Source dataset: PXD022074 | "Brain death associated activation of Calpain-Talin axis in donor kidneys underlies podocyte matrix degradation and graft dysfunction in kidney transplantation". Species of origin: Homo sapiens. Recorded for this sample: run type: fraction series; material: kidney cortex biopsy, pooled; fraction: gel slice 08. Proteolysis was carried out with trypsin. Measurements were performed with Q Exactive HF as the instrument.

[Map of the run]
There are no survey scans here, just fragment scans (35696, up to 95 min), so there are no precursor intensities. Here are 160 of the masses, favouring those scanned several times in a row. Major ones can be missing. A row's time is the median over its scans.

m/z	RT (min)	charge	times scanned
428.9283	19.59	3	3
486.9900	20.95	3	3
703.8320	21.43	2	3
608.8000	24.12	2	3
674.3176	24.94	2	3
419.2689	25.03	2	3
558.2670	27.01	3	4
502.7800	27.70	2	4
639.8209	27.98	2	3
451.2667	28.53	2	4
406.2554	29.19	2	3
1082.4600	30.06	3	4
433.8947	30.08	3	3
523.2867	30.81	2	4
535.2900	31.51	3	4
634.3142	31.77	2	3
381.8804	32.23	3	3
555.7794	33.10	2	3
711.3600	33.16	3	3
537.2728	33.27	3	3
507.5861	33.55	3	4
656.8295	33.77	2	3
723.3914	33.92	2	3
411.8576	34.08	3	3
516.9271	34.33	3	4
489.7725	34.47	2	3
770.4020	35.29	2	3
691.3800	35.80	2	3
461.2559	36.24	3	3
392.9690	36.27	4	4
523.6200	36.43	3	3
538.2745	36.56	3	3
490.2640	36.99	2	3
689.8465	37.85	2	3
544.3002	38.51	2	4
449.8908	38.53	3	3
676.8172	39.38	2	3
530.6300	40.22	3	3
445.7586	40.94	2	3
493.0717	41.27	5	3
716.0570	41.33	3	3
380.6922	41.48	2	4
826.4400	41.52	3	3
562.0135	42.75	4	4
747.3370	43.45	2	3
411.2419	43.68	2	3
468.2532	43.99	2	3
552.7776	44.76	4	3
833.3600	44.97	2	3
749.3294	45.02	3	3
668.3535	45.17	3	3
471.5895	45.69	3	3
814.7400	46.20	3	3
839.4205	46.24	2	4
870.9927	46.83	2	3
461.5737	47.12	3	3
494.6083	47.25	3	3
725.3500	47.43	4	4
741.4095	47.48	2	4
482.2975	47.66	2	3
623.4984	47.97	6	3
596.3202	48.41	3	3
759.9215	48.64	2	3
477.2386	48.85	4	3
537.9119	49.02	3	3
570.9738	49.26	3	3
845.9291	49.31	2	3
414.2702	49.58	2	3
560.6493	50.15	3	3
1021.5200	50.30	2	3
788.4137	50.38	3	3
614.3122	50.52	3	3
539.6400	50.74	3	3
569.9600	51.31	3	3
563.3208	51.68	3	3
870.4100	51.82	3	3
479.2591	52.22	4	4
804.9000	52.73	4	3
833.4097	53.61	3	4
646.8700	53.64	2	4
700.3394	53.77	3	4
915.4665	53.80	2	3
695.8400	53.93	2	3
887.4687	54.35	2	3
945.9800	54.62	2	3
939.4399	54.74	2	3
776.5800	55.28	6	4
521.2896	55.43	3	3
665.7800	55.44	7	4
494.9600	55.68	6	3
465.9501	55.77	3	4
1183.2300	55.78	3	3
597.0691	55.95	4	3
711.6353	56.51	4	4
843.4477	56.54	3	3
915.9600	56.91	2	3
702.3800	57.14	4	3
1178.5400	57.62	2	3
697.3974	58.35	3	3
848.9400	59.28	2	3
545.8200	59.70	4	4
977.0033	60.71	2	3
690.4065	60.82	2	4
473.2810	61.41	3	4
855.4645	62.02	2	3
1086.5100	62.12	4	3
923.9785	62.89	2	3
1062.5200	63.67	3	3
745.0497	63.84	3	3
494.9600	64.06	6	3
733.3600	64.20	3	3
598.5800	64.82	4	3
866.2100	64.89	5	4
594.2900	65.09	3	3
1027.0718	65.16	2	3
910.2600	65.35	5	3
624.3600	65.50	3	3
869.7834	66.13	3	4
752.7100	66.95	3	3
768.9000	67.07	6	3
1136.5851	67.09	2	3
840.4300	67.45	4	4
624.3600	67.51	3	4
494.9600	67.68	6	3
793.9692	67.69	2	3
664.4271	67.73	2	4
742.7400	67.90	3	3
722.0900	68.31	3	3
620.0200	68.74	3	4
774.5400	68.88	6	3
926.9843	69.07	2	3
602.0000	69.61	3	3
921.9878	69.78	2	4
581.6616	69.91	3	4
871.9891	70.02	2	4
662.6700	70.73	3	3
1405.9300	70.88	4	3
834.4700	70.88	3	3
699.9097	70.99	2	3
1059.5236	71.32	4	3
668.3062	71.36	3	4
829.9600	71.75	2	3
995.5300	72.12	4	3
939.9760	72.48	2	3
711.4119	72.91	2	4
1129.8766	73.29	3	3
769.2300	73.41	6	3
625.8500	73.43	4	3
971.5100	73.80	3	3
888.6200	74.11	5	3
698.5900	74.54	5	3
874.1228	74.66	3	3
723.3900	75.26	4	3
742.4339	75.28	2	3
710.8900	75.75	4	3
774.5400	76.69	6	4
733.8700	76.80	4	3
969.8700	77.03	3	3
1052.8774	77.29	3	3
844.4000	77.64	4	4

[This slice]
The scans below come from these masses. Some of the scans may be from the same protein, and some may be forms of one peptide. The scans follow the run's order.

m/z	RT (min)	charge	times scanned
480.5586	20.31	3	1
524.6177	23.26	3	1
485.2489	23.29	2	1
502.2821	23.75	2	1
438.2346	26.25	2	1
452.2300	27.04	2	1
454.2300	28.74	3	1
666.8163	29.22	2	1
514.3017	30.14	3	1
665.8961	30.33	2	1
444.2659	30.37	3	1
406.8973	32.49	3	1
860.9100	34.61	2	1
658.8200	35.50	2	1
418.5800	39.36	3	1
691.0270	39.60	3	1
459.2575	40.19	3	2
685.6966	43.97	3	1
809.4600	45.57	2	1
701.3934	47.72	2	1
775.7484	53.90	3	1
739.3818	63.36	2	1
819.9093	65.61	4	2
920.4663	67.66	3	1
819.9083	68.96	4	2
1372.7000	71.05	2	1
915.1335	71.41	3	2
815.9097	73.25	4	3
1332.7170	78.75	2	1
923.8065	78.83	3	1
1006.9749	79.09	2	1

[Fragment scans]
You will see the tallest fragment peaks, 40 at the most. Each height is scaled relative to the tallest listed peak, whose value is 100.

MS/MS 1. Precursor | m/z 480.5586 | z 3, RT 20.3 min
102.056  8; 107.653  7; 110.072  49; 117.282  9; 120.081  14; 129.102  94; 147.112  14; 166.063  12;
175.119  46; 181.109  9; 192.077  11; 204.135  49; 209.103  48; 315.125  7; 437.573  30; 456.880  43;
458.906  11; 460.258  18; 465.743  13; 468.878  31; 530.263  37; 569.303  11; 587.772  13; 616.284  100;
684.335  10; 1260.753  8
Possible identities:
* AHGDEEAAGEAARR - highly likely
Protein: Exocyst complex component 3-like protein 2 (EXOC3L2, Q2M3D2)
Assignments:
616.284,y12^2
110.072,imm. H
209.103,b2
175.119,y1
456.880,y13^3
530.263,y10^2
587.772,y11^2
465.743,y9^2
181.109,a2
102.056,imm. E

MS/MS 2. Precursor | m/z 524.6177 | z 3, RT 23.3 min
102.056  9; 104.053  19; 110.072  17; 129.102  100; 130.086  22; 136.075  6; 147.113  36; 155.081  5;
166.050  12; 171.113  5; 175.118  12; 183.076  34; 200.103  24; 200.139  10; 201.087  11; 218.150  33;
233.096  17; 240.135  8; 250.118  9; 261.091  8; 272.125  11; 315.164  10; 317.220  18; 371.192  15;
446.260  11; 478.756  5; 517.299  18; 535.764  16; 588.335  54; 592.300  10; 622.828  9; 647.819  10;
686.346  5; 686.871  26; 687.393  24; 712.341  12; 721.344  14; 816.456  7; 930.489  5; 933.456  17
Possible identities:
* AQKADKNEVAAEVAK - almost certain
Protein: Methionine--tRNA ligase, cytoplasmic (MARS1, P56192)
Assignments:
129.102,y1-H2O
588.335,y6
147.113,y1
183.076,b2-NH3
218.150,y2
686.871,y13^2
200.103,b2
130.086,y1-NH3
517.299,y5
317.220,y3
371.192,internal EVAA
272.125,internal AAE
201.087,internal AE
446.260,y4
315.164,internal KAD
200.139,y2-H2O
102.056,imm. E
622.828,y12^2
930.489,y9
171.113,internal VA

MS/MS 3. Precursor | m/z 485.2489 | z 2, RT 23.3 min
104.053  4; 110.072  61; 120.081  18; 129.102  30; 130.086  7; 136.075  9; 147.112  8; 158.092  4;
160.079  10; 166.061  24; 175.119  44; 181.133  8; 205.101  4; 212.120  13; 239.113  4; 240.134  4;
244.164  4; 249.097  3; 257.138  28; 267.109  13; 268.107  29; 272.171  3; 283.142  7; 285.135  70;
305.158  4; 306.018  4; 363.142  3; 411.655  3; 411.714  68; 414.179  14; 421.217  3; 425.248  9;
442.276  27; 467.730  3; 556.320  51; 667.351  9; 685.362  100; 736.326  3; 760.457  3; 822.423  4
Possible identities:
* FHENPAVR - almost certain
Protein: Exocyst complex component 3-like protein 2 (EXOC3L2, Q2M3D2)
Assignments:
685.362,y6
285.135,b2
411.714,y7^2
110.072,imm. H
556.320,y5
175.119,y1
257.138,a2
442.276,y4
120.081,imm. F
414.179,b3
267.109,internal HE
425.248,y4-NH3
667.351,y6-H2O
283.142,internal NPA
158.092,y1-NH3
822.423,y7
239.113,internal HE-CO
249.097,internal HE-H2O

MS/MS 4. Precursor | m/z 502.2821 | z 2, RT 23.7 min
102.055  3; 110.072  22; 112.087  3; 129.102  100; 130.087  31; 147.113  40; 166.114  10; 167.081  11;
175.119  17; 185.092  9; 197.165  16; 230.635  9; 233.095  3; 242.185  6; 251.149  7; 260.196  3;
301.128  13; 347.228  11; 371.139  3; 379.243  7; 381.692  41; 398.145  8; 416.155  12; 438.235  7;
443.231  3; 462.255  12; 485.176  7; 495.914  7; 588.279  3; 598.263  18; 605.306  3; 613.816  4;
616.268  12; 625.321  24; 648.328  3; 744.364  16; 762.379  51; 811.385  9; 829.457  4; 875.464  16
Possible identities:
* KIHYDSIK - almost certain
Protein: Dimethylglycine dehydrogenase, mitochondrial (DMGDH, Q9UI17)
Assignments:
129.102,y1-H2O
762.379,y6
381.692,y6^2
147.113,y1
130.087,y1-NH3
625.321,y5
110.072,imm. H
875.464,y7
744.364,b6
301.128,internal HY
462.255,y4
416.155,internal HYD
347.228,y3
251.149,internal IH
438.235,y7^2
379.243,b3
242.185,b2
260.196,y2

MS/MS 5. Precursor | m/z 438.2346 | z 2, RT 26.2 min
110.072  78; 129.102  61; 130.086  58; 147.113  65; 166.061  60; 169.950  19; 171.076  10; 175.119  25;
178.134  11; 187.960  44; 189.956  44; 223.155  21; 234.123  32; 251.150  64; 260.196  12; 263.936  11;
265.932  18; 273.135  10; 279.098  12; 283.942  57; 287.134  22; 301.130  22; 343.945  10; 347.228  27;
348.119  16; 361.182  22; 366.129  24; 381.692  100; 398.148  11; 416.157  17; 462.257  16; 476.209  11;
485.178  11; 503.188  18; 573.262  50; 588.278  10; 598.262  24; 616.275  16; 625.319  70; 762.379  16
Against scan 4, this peptide measures about 128.10 Da lighter. Shared peaks include scan 4's y1, y2, y3, y4, y5, y6 and y6^2. Shifted by that mass: that scan's b3 to 251.150 (b2 here), b6 to 616.275 (b5 here).
Possible identities:
* IHYDSIK - almost certain
Protein: Dimethylglycine dehydrogenase, mitochondrial (DMGDH, Q9UI17)
Assignments:
381.692,y6^2
110.072,imm. H
625.319,y5
147.113,y1
251.150,b2
129.102,y1-H2O
130.086,y1-NH3
347.228,y3
598.262,b5-H2O
366.129,internal YDS
301.130,internal HY
223.155,a2
503.188,internal HYDS
416.157,internal HYD
762.379,y6
462.257,y4
348.119,internal YDS-H2O
616.275,b5
279.098,internal YD
260.196,y2
588.278,a5
273.135,internal HY-CO

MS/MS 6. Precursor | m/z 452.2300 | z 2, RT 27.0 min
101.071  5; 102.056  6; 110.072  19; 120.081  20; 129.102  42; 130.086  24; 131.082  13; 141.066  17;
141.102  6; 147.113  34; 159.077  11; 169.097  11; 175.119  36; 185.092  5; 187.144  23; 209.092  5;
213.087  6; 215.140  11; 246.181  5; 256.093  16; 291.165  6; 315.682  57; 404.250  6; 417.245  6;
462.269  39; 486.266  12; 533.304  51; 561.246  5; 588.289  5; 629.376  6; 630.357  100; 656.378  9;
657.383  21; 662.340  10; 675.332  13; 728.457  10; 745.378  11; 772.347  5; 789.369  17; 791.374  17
Possible identities:
* ASDPASSLR - almost certain
Protein: RalBP1-associated Eps domain-containing protein 1 (REPS1, Q96D71)
Assignments:
630.357,y6
315.682,y6^2
533.304,y5
462.269,y4
175.119,y1
141.066,b2-H2O
256.093,b3-H2O
131.082,a2
745.378,y7
169.097,internal PA
159.077,b2
141.102,internal PA-CO
213.087,internal DP
185.092,internal DP-CO

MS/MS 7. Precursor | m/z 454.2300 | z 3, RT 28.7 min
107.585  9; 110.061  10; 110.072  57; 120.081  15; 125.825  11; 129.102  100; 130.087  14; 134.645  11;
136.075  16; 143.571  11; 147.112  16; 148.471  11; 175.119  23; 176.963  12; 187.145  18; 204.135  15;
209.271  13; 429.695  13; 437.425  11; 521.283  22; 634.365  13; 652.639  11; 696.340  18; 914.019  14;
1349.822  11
Possible identities: none found

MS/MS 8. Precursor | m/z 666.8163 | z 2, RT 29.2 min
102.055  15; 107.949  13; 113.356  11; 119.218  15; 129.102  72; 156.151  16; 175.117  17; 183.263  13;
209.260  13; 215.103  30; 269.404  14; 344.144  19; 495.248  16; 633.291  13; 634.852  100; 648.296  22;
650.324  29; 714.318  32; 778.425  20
Possible identities:
* VDEFKYQM(ox)TR - highly likely
Protein: Dimethylglycine dehydrogenase, mitochondrial (DMGDH, Q9UI17)
Assignments:
714.318,y5
215.103,b2
650.324,y5-CH4SO
344.144,b3
175.117,y1
495.248,y7^2
102.055,imm. E

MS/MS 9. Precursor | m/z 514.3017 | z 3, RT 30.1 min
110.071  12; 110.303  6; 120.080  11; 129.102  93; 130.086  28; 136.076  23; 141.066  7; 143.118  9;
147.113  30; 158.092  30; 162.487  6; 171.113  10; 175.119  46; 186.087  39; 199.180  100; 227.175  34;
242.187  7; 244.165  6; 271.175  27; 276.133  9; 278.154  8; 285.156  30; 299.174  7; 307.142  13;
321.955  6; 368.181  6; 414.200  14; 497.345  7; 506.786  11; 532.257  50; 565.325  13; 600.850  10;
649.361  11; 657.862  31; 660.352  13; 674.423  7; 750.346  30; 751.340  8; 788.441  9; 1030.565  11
Possible identities:
* LINAVELKKPQC(cam)K - almost certain
Protein: Methionine--tRNA ligase, cytoplasmic (MARS1, P56192)
Assignments:
199.180,a2
129.102,y1-H2O
532.257,y4
186.087,internal NA
227.175,b2
657.862,y11^2
158.092,internal NA-CO
147.113,y1
285.156,internal NAV
130.086,y1-NH3
414.200,internal NAVE
307.142,y2
660.352,y5
565.325,y9^2
506.786,y8-H2O^2
1030.565,y8
649.361,y11-NH3^2
171.113,internal AV
600.850,y10^2
143.118,internal AV-CO
788.441,y6
242.187,internal LK

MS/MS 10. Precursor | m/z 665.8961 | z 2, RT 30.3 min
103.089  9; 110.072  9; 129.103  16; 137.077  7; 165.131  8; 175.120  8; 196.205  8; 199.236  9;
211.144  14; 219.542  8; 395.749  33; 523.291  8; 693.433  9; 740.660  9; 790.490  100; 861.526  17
Possible identities:
* GTTPLAPPPKPVR - highly likely
Protein: RalBP1-associated Eps domain-containing protein 1 (REPS1, Q96D71)
Assignments:
790.490,y7
395.749,y7^2
861.526,y8
211.144,internal PL
693.433,y6
523.291,b6-H2O
175.120,y1

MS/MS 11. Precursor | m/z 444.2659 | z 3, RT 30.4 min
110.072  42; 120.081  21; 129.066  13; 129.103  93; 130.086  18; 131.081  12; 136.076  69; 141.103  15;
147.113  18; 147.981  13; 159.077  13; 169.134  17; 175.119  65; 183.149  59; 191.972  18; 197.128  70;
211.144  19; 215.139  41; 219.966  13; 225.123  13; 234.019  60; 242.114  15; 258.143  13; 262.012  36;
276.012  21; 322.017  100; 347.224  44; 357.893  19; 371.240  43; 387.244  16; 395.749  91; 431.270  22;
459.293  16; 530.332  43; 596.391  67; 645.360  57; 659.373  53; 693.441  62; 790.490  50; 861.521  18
The same neutral mass as scan 10, at another charge and at about the same time. Recurring here: scan 10's y1, y6, y7, y7^2 and y8.
Possible identities:
* GTTPLAPPPKPVR - almost certain
Protein: RalBP1-associated Eps domain-containing protein 1 (REPS1, Q96D71)
Assignments:
395.749,y7^2
596.391,y5
175.119,y1
693.441,y6
790.490,y7
347.224,y6^2
371.240,y3
431.270,y8^2
357.893,y10^3
861.521,y8
242.114,b3-H2O
159.077,b2
131.081,a2

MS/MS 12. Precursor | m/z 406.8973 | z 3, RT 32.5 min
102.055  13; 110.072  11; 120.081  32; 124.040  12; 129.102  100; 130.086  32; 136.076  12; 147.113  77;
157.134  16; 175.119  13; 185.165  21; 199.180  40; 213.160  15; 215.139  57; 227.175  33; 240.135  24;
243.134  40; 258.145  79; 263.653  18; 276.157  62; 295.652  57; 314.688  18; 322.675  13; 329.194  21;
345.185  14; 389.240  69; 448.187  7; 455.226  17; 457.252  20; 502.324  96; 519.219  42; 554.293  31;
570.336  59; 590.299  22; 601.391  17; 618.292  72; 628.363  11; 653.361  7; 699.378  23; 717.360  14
Possible identities:
* AGM(ox)KDVVLLEK - almost certain
Protein: Dimethylglycine dehydrogenase, mitochondrial (DMGDH, Q9UI17)
Assignments:
129.102,y1-H2O
502.324,y4
258.145,y2-H2O
147.113,y1
618.292,b6
389.240,y3
276.157,y2
215.139,internal LE-CO
519.219,b5
199.180,internal LL-CO
243.134,internal LE
227.175,internal LL
130.086,y1-NH3
554.293,b6-CH4SO
590.299,a6
185.165,internal VL-CO
455.226,b5-CH4SO
601.391,y5
213.160,internal VL
717.360,b7
102.055,imm. E
653.361,b7-CH4SO
448.187,internal GM(ox)KD

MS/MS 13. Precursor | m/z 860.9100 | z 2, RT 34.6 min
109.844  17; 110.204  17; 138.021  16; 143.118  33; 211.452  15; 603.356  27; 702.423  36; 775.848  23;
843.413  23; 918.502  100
Possible identities:
* GLEDEC(cam)VTDVKAQTR - highly likely
Protein: Exocyst complex component 3-like protein 2 (EXOC3L2, Q2M3D2)
Assignments:
918.502,y8
702.423,y6
143.118,a2
603.356,y5
775.848,y13^2

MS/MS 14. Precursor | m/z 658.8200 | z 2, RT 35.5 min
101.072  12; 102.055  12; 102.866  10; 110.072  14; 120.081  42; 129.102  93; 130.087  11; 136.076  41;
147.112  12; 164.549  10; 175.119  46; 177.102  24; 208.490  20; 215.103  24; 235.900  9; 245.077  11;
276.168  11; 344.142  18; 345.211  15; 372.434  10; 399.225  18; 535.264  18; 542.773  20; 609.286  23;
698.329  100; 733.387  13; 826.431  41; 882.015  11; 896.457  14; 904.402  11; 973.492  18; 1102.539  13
Against scan 8, the neutral mass is about 15.99 Da lighter. Shared peaks include that scan's b2, b3 and y1. Shifted by that mass: that scan's y5 to 698.329.
Possible identities:
* VDEFKYQMTR - almost certain
Protein: Dimethylglycine dehydrogenase, mitochondrial (DMGDH, Q9UI17)
Assignments:
698.329,y5
175.119,y1
120.081,imm. F
136.076,imm. Y
826.431,y6
215.103,b2
609.286,y9^2
542.773,y8-H2O^2
535.264,y4
973.492,y7
344.142,b3
1102.539,y8
101.072,imm. Q
102.055,imm. E
245.077,internal DE
276.168,y2

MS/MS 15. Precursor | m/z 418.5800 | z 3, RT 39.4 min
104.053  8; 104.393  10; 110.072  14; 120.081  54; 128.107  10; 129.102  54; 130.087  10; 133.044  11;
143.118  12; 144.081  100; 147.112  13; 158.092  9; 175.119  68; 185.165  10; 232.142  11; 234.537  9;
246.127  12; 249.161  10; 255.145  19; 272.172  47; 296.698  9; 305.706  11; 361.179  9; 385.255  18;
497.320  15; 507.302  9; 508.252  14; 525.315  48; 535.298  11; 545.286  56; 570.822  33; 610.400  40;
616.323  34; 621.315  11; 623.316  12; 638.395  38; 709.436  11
Possible identities:
* LARPSLAC(cam)LPR - almost certain
Protein: Exocyst complex component 3-like protein 2 (EXOC3L2, Q2M3D2)
Assignments:
175.119,y1
545.286,y4
525.315,b5
272.172,y2
610.400,a6
638.395,b6
616.323,y5
570.822,y10^2
255.145,y2-NH3
385.255,y3
497.320,a5
535.298,y9^2
133.044,imm. C(cam)
709.436,b7
507.302,b5-H2O
158.092,y1-NH3

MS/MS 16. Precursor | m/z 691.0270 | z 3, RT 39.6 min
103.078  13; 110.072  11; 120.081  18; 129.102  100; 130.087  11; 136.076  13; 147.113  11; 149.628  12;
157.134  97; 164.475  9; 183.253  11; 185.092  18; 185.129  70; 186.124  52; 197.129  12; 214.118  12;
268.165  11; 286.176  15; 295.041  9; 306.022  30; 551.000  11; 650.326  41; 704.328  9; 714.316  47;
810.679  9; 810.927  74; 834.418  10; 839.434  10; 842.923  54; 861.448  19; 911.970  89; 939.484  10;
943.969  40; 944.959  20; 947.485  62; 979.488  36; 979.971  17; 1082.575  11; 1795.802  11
Possible identities:
* LATTPVRVDEFKYQM(ox)TR - highly likely
Protein: Dimethylglycine dehydrogenase, mitochondrial (DMGDH, Q9UI17)
Assignments:
157.134,a2
911.970,y15-CH4SO^2
810.927,y13-CH4SO^2
185.129,b2
947.485,y16-CH4SO^2
842.923,y13^2
714.316,y5
650.326,y5-CH4SO
943.969,y15^2
979.488,y16^2
120.081,imm. F
286.176,b3
136.076,imm. Y
268.165,b3-H2O
1082.575,b10
834.418,y13-NH3^2

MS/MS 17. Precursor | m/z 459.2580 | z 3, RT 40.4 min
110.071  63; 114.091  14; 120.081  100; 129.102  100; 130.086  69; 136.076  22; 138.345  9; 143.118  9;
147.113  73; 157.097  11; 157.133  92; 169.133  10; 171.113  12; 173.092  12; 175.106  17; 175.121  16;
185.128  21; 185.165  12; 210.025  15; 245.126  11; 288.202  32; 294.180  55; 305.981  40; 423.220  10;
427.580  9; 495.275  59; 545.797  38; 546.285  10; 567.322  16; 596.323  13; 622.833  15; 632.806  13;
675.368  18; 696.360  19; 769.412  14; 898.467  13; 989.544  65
Against scan 16, the neutral mass is about 695.31 Da lighter. Shared peaks include scan 16's b2. Moved by the same mass, divided by the ion's charge: scan 16's y13^2 to 495.275 (y8^2 here), y15^2 to 596.323 (y10^2 here).
Possible identities:
* LATTPVRVDEFK - almost certain
Protein: Dimethylglycine dehydrogenase, mitochondrial (DMGDH, Q9UI17)
Assignments:
129.102,y1-H2O
120.081,imm. F
157.133,a2
147.113,y1
130.086,y1-NH3
989.544,y8
495.275,y8^2
294.180,y2
545.797,y9^2
185.128,b2
567.322,internal PVRVD
622.833,y11-H2O^2
596.323,y10^2
173.092,internal AT
423.220,y3

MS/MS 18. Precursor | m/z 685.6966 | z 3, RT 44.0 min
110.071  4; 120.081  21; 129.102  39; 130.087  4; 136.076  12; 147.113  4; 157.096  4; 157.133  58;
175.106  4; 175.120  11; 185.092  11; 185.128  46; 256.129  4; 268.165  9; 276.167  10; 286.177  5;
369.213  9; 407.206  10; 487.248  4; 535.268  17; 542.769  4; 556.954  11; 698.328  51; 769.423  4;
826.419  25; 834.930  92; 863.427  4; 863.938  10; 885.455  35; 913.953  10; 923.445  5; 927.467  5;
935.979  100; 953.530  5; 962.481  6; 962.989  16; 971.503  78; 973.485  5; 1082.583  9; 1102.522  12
Relative to scan 16, the neutral mass is about 15.99 Da lighter. Recurring here: scan 16's b2, b3 and b10. Shifted by that mass, divided by the ion's charge: that scan's y5 to 698.328, y13^2 to 834.930, y15^2 to 935.979, y16^2 to 971.503.
Possible identities:
* LATTPVRVDEFKYQMTR - almost certain
Protein: Dimethylglycine dehydrogenase, mitochondrial (DMGDH, Q9UI17)
Assignments:
935.979,y15^2
834.930,y13^2
971.503,y16^2
157.133,a2
698.328,y5
185.128,b2
885.455,y14^2
826.419,y6
120.081,imm. F
535.268,y4
962.989,y16-NH3^2
136.076,imm. Y
1102.522,y8
175.120,y1
407.206,y3
276.167,y2
369.213,b4-H2O
1082.583,b10
268.165,b3-H2O
962.481,y16-H2O^2
953.530,b9
973.485,y7
286.177,b3
927.467,y15-NH3^2
487.248,y7^2
542.769,y8-H2O^2

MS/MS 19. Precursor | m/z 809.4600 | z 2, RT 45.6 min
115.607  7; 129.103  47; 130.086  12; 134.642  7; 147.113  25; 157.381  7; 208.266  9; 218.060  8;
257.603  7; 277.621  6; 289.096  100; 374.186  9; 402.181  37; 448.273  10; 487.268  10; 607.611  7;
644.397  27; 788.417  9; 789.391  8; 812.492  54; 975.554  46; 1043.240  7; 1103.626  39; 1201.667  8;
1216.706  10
Possible identities:
* C(cam)GALLKYPAPVTSLK - highly likely
Protein: Dimethylglycine dehydrogenase, mitochondrial (DMGDH, Q9UI17)
Assignments:
289.096,b3
812.492,y8
129.103,y1-H2O
975.554,y9
1103.626,y10
402.181,b4
644.397,y6
147.113,y1
130.086,y1-NH3
448.273,y4
374.186,a4
788.417,b7-H2O
789.391,b7-NH3
218.060,b2

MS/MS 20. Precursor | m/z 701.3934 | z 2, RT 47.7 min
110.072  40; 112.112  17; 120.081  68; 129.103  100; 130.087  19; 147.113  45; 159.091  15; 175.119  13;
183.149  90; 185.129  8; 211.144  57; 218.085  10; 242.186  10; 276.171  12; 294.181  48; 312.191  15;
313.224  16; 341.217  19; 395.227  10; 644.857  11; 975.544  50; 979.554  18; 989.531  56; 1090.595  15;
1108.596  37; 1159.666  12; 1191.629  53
Against scan 17, the neutral mass is about 26.02 Da heavier. Shared peaks include that scan's y1, y2 and y8. Shifted by that mass: that scan's b2 to 211.144.
Possible identities:
* (+26)-LATTPVRVDEFK - more likely than not
Protein: Dimethylglycine dehydrogenase, mitochondrial (DMGDH, Q9UI17), if the peptide is right
Assignments:
129.103,y1-H2O
183.149,a2
120.081,imm. F
211.144,b2
989.531,y8
1191.629,y10
294.181,y2
147.113,y1
1108.596,b10
130.087,y1-NH3
979.554,b9
112.112,a1
1090.595,y9
312.191,b3
276.171,y2-H2O
395.227,b4-H2O

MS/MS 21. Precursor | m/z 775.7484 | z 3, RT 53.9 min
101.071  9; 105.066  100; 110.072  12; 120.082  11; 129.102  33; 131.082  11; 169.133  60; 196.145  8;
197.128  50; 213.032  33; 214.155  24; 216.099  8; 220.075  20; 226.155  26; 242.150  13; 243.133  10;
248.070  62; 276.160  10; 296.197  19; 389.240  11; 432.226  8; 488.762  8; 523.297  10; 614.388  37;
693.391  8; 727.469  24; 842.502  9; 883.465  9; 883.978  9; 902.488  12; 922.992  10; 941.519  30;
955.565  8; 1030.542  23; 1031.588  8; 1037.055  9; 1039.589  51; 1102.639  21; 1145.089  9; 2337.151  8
Possible identities:
* SC(cam)PVVQSSQHLFLDLPKLEK - highly likely
Protein: Methionine--tRNA ligase, cytoplasmic (MARS1, P56192)
Assignments:
248.070,b2
1039.589,y18^2
614.388,y5
129.102,y1-H2O
941.519,y16^2
727.469,y6
1102.639,y9
220.075,a2
296.197,internal PVV
110.072,imm. H
120.082,imm. F
389.240,y3
276.160,y2
101.071,imm. Q
842.502,y7
883.465,y15-NH3^2
693.391,y18^3
955.565,y8

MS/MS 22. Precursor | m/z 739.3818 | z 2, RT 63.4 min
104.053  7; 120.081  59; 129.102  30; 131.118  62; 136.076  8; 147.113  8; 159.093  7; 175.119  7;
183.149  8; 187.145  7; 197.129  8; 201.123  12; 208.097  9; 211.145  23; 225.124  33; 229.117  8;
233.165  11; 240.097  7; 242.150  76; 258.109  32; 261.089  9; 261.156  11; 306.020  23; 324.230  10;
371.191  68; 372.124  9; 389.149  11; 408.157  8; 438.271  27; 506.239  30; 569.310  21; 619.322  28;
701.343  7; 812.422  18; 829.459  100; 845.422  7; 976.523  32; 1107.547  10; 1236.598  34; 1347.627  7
Possible identities:
* IQEMFPLLNMNK - almost certain
Protein: Dimethylglycine dehydrogenase, mitochondrial (DMGDH, Q9UI17)
Assignments:
829.459,y7
242.150,b2
371.191,b3
120.081,imm. F
225.124,b2-NH3
976.523,y8
258.109,internal QE
506.239,y4
129.102,y1-H2O
619.322,y5
438.271,internal PLLN
211.145,internal PL
569.310,internal PLLNM
261.156,y2
389.149,internal QEM
324.230,internal PLL
261.089,internal EM
183.149,internal PL-CO
408.157,internal EMF
147.113,y1
240.097,internal QE-H2O
104.053,imm. M

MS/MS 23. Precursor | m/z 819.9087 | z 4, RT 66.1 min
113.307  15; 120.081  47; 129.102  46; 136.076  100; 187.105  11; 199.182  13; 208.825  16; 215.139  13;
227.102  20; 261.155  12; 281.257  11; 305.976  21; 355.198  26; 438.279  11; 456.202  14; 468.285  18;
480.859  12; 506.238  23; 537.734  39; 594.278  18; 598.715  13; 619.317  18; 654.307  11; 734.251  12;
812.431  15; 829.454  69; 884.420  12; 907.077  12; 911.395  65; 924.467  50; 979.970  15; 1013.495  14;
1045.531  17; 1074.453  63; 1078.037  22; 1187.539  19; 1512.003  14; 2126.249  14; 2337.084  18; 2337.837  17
Against scan 22, this peptide measures about 1798.86 Da heavier. Recurring here: that scan's y2, y4, y5 and y7.
Possible identities:
* TGWHATEQYLIEPEKIQEM(ox)FPLLNMNK - highly likely
Protein: Dimethylglycine dehydrogenase, mitochondrial (DMGDH, Q9UI17)
Assignments:
136.076,imm. Y
829.454,y7
911.395,b8
1074.453,b9
924.467,y15^2
120.081,imm. F
129.102,y1-H2O
537.734,b9^2
355.198,internal PEK
506.238,y4
227.102,internal EP
1187.539,b10
619.317,y5
594.278,b10^2
1045.531,y17^2
979.970,y16-H2O^2
812.431,y7-NH3
456.202,b8^2
261.155,y2

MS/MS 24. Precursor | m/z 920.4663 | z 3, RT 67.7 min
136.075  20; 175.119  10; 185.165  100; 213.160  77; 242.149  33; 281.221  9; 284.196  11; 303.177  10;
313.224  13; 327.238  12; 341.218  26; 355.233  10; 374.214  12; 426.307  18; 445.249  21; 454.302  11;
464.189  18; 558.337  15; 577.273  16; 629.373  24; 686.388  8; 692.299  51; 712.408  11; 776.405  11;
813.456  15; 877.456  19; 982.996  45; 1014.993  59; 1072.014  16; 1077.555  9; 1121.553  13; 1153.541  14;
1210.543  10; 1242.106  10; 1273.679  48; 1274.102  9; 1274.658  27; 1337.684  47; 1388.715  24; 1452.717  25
Possible identities:
* VLAGLYNPGDGHIDPYSLTM(ox)ALAAGAR - almost certain
Protein: Dimethylglycine dehydrogenase, mitochondrial (DMGDH, Q9UI17)
Assignments:
185.165,a2
213.160,b2
1014.993,y20^2
1337.684,y13
982.996,y20-CH4SO^2
242.149,internal LAG
341.218,b4
1452.717,y14
629.373,y7
1388.715,y14-CH4SO
445.249,y5
136.075,imm. Y
877.456,y9
464.189,internal PGDGH
426.307,a5
1072.014,y21^2
577.273,internal PGDGHI
813.456,y9-CH4SO
558.337,y6
1153.541,y22^2
1121.553,y22-CH4SO^2
313.224,a4
374.214,y4
284.196,b3
454.302,b5
776.405,y8
712.408,y8-CH4SO
303.177,y3
175.119,y1
355.233,internal LAGL
1274.102,y25^2

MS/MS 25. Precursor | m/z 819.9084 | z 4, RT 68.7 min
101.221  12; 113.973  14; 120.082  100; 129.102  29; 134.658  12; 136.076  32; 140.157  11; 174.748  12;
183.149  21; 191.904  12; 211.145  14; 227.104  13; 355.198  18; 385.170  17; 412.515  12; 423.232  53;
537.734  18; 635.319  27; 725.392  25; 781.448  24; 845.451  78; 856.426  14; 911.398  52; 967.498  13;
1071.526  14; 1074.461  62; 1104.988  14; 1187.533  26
The same precursor as scan 23, but 3 min later. A modification may sit on another residue here, which would move the fragments between the two sites. Recurring here: scan 23's b8, b9, b9^2 and b10.
Possible identities:
* TGWHATEQYLIEPEKIQEMFPLLNM(ox)NK - about even
Protein: Dimethylglycine dehydrogenase, mitochondrial (DMGDH, Q9UI17), if the peptide is right
Assignments:
120.082,imm. F
845.451,y7
1074.461,b9
423.232,y7^2
911.398,b8
136.076,imm. Y
129.102,y1-H2O
635.319,y5
1187.533,b10
183.149,internal PL-CO
355.198,internal PEK
537.734,b9^2
211.145,internal PL

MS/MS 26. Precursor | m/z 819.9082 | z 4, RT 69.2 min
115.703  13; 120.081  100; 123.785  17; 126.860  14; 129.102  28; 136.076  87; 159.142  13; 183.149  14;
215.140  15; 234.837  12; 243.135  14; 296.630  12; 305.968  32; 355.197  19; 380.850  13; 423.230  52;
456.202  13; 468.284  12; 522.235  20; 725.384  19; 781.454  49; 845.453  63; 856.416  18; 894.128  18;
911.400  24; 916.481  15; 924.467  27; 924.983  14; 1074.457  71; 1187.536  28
Same precursor as scan 23, but 3 min later. A modification may sit on another residue here, which would move the fragments between the two sites. The peaks in common include that scan's b8, b8^2, b9, b10 and y15^2.
Possible identities:
* TGWHATEQYLIEPEKIQEMFPLLNM(ox)NK - about even
Protein: Dimethylglycine dehydrogenase, mitochondrial (DMGDH, Q9UI17), if the peptide is right
Assignments:
120.081,imm. F
136.076,imm. Y
1074.457,b9
845.453,y7
423.230,y7^2
781.454,y7-CH4SO
1187.536,b10
129.102,y1-H2O
924.467,y15^2
911.400,b8
522.235,y4
725.384,internal PEKIQE
355.197,internal PEK
215.140,internal IE-CO
243.135,internal IE
456.202,b8^2
468.284,internal PEKI

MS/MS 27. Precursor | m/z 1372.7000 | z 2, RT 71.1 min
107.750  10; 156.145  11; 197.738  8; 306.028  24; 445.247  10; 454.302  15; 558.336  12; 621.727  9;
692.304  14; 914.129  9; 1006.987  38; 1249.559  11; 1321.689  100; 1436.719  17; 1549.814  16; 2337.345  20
Possible identities:
* VLAGLYNPGDGHIDPYSLTMALAAGAR picked at isotope +1 - more likely than not
* VLAGLYN(deam)PGDGHIDPYSLTMALAAGAR - less likely
Protein: Dimethylglycine dehydrogenase, mitochondrial (DMGDH, Q9UI17)
Assignments for the first candidate:
1321.689,y13
1006.987,y20^2
1436.719,y14
1549.814,y15
454.302,b5
558.336,y6
445.247,y5

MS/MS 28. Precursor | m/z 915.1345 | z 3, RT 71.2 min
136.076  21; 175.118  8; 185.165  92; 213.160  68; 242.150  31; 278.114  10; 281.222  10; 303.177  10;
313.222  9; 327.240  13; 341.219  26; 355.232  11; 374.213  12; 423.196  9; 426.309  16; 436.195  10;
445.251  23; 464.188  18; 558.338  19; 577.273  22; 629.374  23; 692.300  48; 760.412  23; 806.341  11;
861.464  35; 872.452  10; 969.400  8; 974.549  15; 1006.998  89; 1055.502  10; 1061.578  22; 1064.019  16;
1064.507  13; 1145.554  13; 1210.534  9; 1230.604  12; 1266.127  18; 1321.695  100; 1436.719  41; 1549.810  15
Relative to scan 24, this peptide measures about 16.00 Da lighter. Recurring here: scan 24's b2, b4, y1, y3, y4, y5, y6 and y7. Moved by the same mass, divided by the ion's charge: scan 24's y8 to 760.412, y9 to 861.464, y13 to 1321.695, y14 to 1436.719, y20^2 to 1006.998.
Possible identities:
* VLAGLYNPGDGHIDPYSLTMALAAGAR - almost certain
Protein: Dimethylglycine dehydrogenase, mitochondrial (DMGDH, Q9UI17)
Assignments:
1321.695,y13
185.165,a2
1006.998,y20^2
213.160,b2
1436.719,y14
861.464,y9
242.150,internal LAG
341.219,b4
445.251,y5
629.374,y7
760.412,y8
1061.578,y11
577.273,internal PGDGHI
136.076,imm. Y
558.338,y6
464.188,internal PGDGH
1266.127,y25^2
1064.019,y21^2
1549.810,y15
974.549,y10
1145.554,y22^2
1230.604,y24^2
374.213,y4
355.232,internal LAGL
278.114,internal YN
303.177,y3
1055.502,y21-NH3^2
872.452,y17^2
313.222,a4
423.196,internal DGHI
175.118,y1

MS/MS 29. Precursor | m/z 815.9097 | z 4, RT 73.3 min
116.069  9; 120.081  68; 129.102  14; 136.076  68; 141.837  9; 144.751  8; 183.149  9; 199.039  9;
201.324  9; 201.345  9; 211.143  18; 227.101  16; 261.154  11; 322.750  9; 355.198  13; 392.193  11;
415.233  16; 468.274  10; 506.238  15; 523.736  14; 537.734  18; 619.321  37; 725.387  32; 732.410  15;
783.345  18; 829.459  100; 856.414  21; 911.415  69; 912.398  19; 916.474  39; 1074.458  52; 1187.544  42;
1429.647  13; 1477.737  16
Compared with scan 23, this peptide measures about 16.00 Da lighter. The peaks in common include that scan's b9, b9^2, b10, y2, y4, y5 and y7. Shifted by that mass, divided by the ion's charge: that scan's y15^2 to 916.474.
Possible identities:
* TGWHATEQYLIEPEKIQEMFPLLNMNK - highly likely
Protein: Dimethylglycine dehydrogenase, mitochondrial (DMGDH, Q9UI17)
Assignments:
829.459,y7
136.076,imm. Y
120.081,imm. F
1074.458,b9
1187.544,b10
916.474,y15^2
619.321,y5
537.734,b9^2
783.345,b7
211.143,internal PL
415.233,y7^2
1477.737,y12
227.101,internal EP
506.238,y4
732.410,y6
129.102,y1-H2O
355.198,internal PEK
392.193,y3
261.154,y2
183.149,internal PL-CO

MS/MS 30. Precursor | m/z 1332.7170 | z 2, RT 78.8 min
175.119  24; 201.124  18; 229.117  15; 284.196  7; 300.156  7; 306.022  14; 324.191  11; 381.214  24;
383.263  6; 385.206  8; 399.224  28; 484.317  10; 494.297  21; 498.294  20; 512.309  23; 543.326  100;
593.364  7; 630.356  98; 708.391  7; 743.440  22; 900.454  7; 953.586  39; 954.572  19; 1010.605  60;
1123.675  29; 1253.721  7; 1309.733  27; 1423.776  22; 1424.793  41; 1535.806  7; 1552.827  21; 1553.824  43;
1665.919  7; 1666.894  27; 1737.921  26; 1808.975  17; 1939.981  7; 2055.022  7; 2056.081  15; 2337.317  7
Possible identities:
* EVLGLVDMAALENGELGPLLSPGTLR - almost certain
Protein: Exocyst complex component 3-like protein 2 (EXOC3L2, Q2M3D2)
Assignments:
543.326,y5
630.356,y6
1010.605,y10
953.586,y9
1123.675,y11
399.224,b4
1309.733,y13
175.119,y1
381.214,b4-H2O
512.309,b5
1423.776,y14
743.440,y7
494.297,b5-H2O
1552.827,y15
201.124,a2
229.117,b2
324.191,b3-H2O
385.206,internal GLVD
708.391,b7-H2O
593.364,b6-H2O
1665.919,y16
284.196,internal LGL
1535.806,y15-NH3
300.156,internal GEL
383.263,internal VLGL

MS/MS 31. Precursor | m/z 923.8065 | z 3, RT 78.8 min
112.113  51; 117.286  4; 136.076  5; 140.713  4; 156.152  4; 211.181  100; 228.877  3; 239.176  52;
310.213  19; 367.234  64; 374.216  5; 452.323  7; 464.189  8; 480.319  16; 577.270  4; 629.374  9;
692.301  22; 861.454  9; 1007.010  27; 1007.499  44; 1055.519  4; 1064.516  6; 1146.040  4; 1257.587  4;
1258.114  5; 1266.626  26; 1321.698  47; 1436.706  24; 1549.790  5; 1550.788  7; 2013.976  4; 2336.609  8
Possible identities:
* (+26)-VLAGLYNPGDGHIDPYSLTMALAAGAR - about even
Protein: Dimethylglycine dehydrogenase, mitochondrial (DMGDH, Q9UI17), if the peptide is right
Assignments:
211.181,a2
367.234,b4
239.176,b2
1321.698,y13
310.213,b3
480.319,b5
629.374,y7
861.454,y9
464.189,internal PGDGH
452.323,a5
1550.788,y15+i
136.076,imm. Y
1549.790,y15
374.216,y4
577.270,internal PGDGHI

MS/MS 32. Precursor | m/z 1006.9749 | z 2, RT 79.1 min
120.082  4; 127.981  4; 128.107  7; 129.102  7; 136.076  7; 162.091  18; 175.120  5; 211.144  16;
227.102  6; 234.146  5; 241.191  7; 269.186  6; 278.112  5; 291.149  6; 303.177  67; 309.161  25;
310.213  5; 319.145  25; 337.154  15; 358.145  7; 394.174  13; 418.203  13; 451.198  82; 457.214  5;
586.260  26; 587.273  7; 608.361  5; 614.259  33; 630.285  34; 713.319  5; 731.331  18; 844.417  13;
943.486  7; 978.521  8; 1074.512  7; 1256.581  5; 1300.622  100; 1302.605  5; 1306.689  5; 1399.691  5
Possible identities:
* (ac)-FFGGYVPEMVLTPDDQR - highly likely
Protein: Methionine--tRNA ligase, cytoplasmic (MARS1, P56192)
Assignments:
1300.622,y11
451.198,b4
303.177,y2
630.285,y5
614.259,b5
319.145,b2-H2O
309.161,a2
162.091,a1
731.331,y6
337.154,b2
418.203,y3
394.174,b3
844.417,y7
943.486,y8
358.145,internal PEM
136.076,imm. Y
227.102,internal PE
1399.691,y12
457.214,internal VPEM
278.112,internal GGY
175.120,y1
120.082,imm. F

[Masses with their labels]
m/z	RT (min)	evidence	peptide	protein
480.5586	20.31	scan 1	AHGDEEAAGEAARR	EXOC3L2
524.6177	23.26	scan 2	AQKADKNEVAAEVAK	MARS1
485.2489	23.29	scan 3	FHENPAVR	EXOC3L2
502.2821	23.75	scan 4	KIHYDSIK	DMGDH
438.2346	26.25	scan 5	IHYDSIK	DMGDH
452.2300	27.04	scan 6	ASDPASSLR	REPS1
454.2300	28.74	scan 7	unassigned	-
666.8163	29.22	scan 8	VDEFKYQM(ox)TR	DMGDH
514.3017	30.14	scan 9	LINAVELKKPQC(cam)K	MARS1
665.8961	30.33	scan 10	GTTPLAPPPKPVR	REPS1
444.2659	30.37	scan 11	GTTPLAPPPKPVR	REPS1
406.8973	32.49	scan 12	AGM(ox)KDVVLLEK	DMGDH
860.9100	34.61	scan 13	GLEDEC(cam)VTDVKAQTR	EXOC3L2
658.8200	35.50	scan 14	VDEFKYQMTR	DMGDH
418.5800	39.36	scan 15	LARPSLAC(cam)LPR	EXOC3L2
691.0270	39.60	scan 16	LATTPVRVDEFKYQM(ox)TR	DMGDH
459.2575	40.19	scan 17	LATTPVRVDEFK	DMGDH
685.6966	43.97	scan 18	LATTPVRVDEFKYQMTR	DMGDH
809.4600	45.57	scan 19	C(cam)GALLKYPAPVTSLK	DMGDH
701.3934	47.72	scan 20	(+26)-LATTPVRVDEFK (uncertain)	DMGDH, if the peptide is right
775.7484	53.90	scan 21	SC(cam)PVVQSSQHLFLDLPKLEK	MARS1
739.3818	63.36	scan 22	IQEMFPLLNMNK	DMGDH
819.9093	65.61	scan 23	TGWHATEQYLIEPEKIQEM(ox)FPLLNMNK	DMGDH
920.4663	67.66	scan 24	VLAGLYNPGDGHIDPYSLTM(ox)ALAAGAR	DMGDH
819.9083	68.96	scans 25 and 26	TGWHATEQYLIEPEKIQEMFPLLNM(ox)NK (uncertain)	DMGDH, if the peptide is right
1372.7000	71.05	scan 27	VLAGLYNPGDGHIDPYSLTMALAAGAR picked at isotope +1 (uncertain)	DMGDH
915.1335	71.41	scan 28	VLAGLYNPGDGHIDPYSLTMALAAGAR	DMGDH
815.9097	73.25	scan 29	TGWHATEQYLIEPEKIQEMFPLLNMNK	DMGDH
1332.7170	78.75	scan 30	EVLGLVDMAALENGELGPLLSPGTLR	EXOC3L2
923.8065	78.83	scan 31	(+26)-VLAGLYNPGDGHIDPYSLTMALAAGAR (only a guess)	DMGDH, if the peptide is right
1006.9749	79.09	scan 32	(ac)-FFGGYVPEMVLTPDDQR	MARS1

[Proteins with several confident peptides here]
- Scans 1, 3, 13, 15 and 30: 5 peptides of Exocyst complex component 3-like protein 2 (EXOC3L2, Q2M3D2). These scans cover residues 115-128, 387-427, 499-506 and 779-789 of its 802 residues.
- Scans 2, 9, 21 and 32: 4 peptides of Methionine--tRNA ligase, cytoplasmic (MARS1, P56192). These scans cover residues 424-436, 440-459, 664-680 and 861-875 of its 900 residues.
- Scans 4, 5, 8, 12, 14, 16, 17, 18, 19, 22, 23, 24, 27, 28 and 29: 10 peptides of Dimethylglycine dehydrogenase, mitochondrial (DMGDH, Q9UI17). These scans cover residues 71-81, 107-114, 137-207 and 209-223 of its 866 residues. Scans 20, 25, 26 and 31 may belong here too.
- Scans 6, 10 and 11: 2 peptides of RalBP1-associated Eps domain-containing protein 1 (REPS1, Q96D71). These scans cover residues 661-669 and 692-704 of its 796 residues.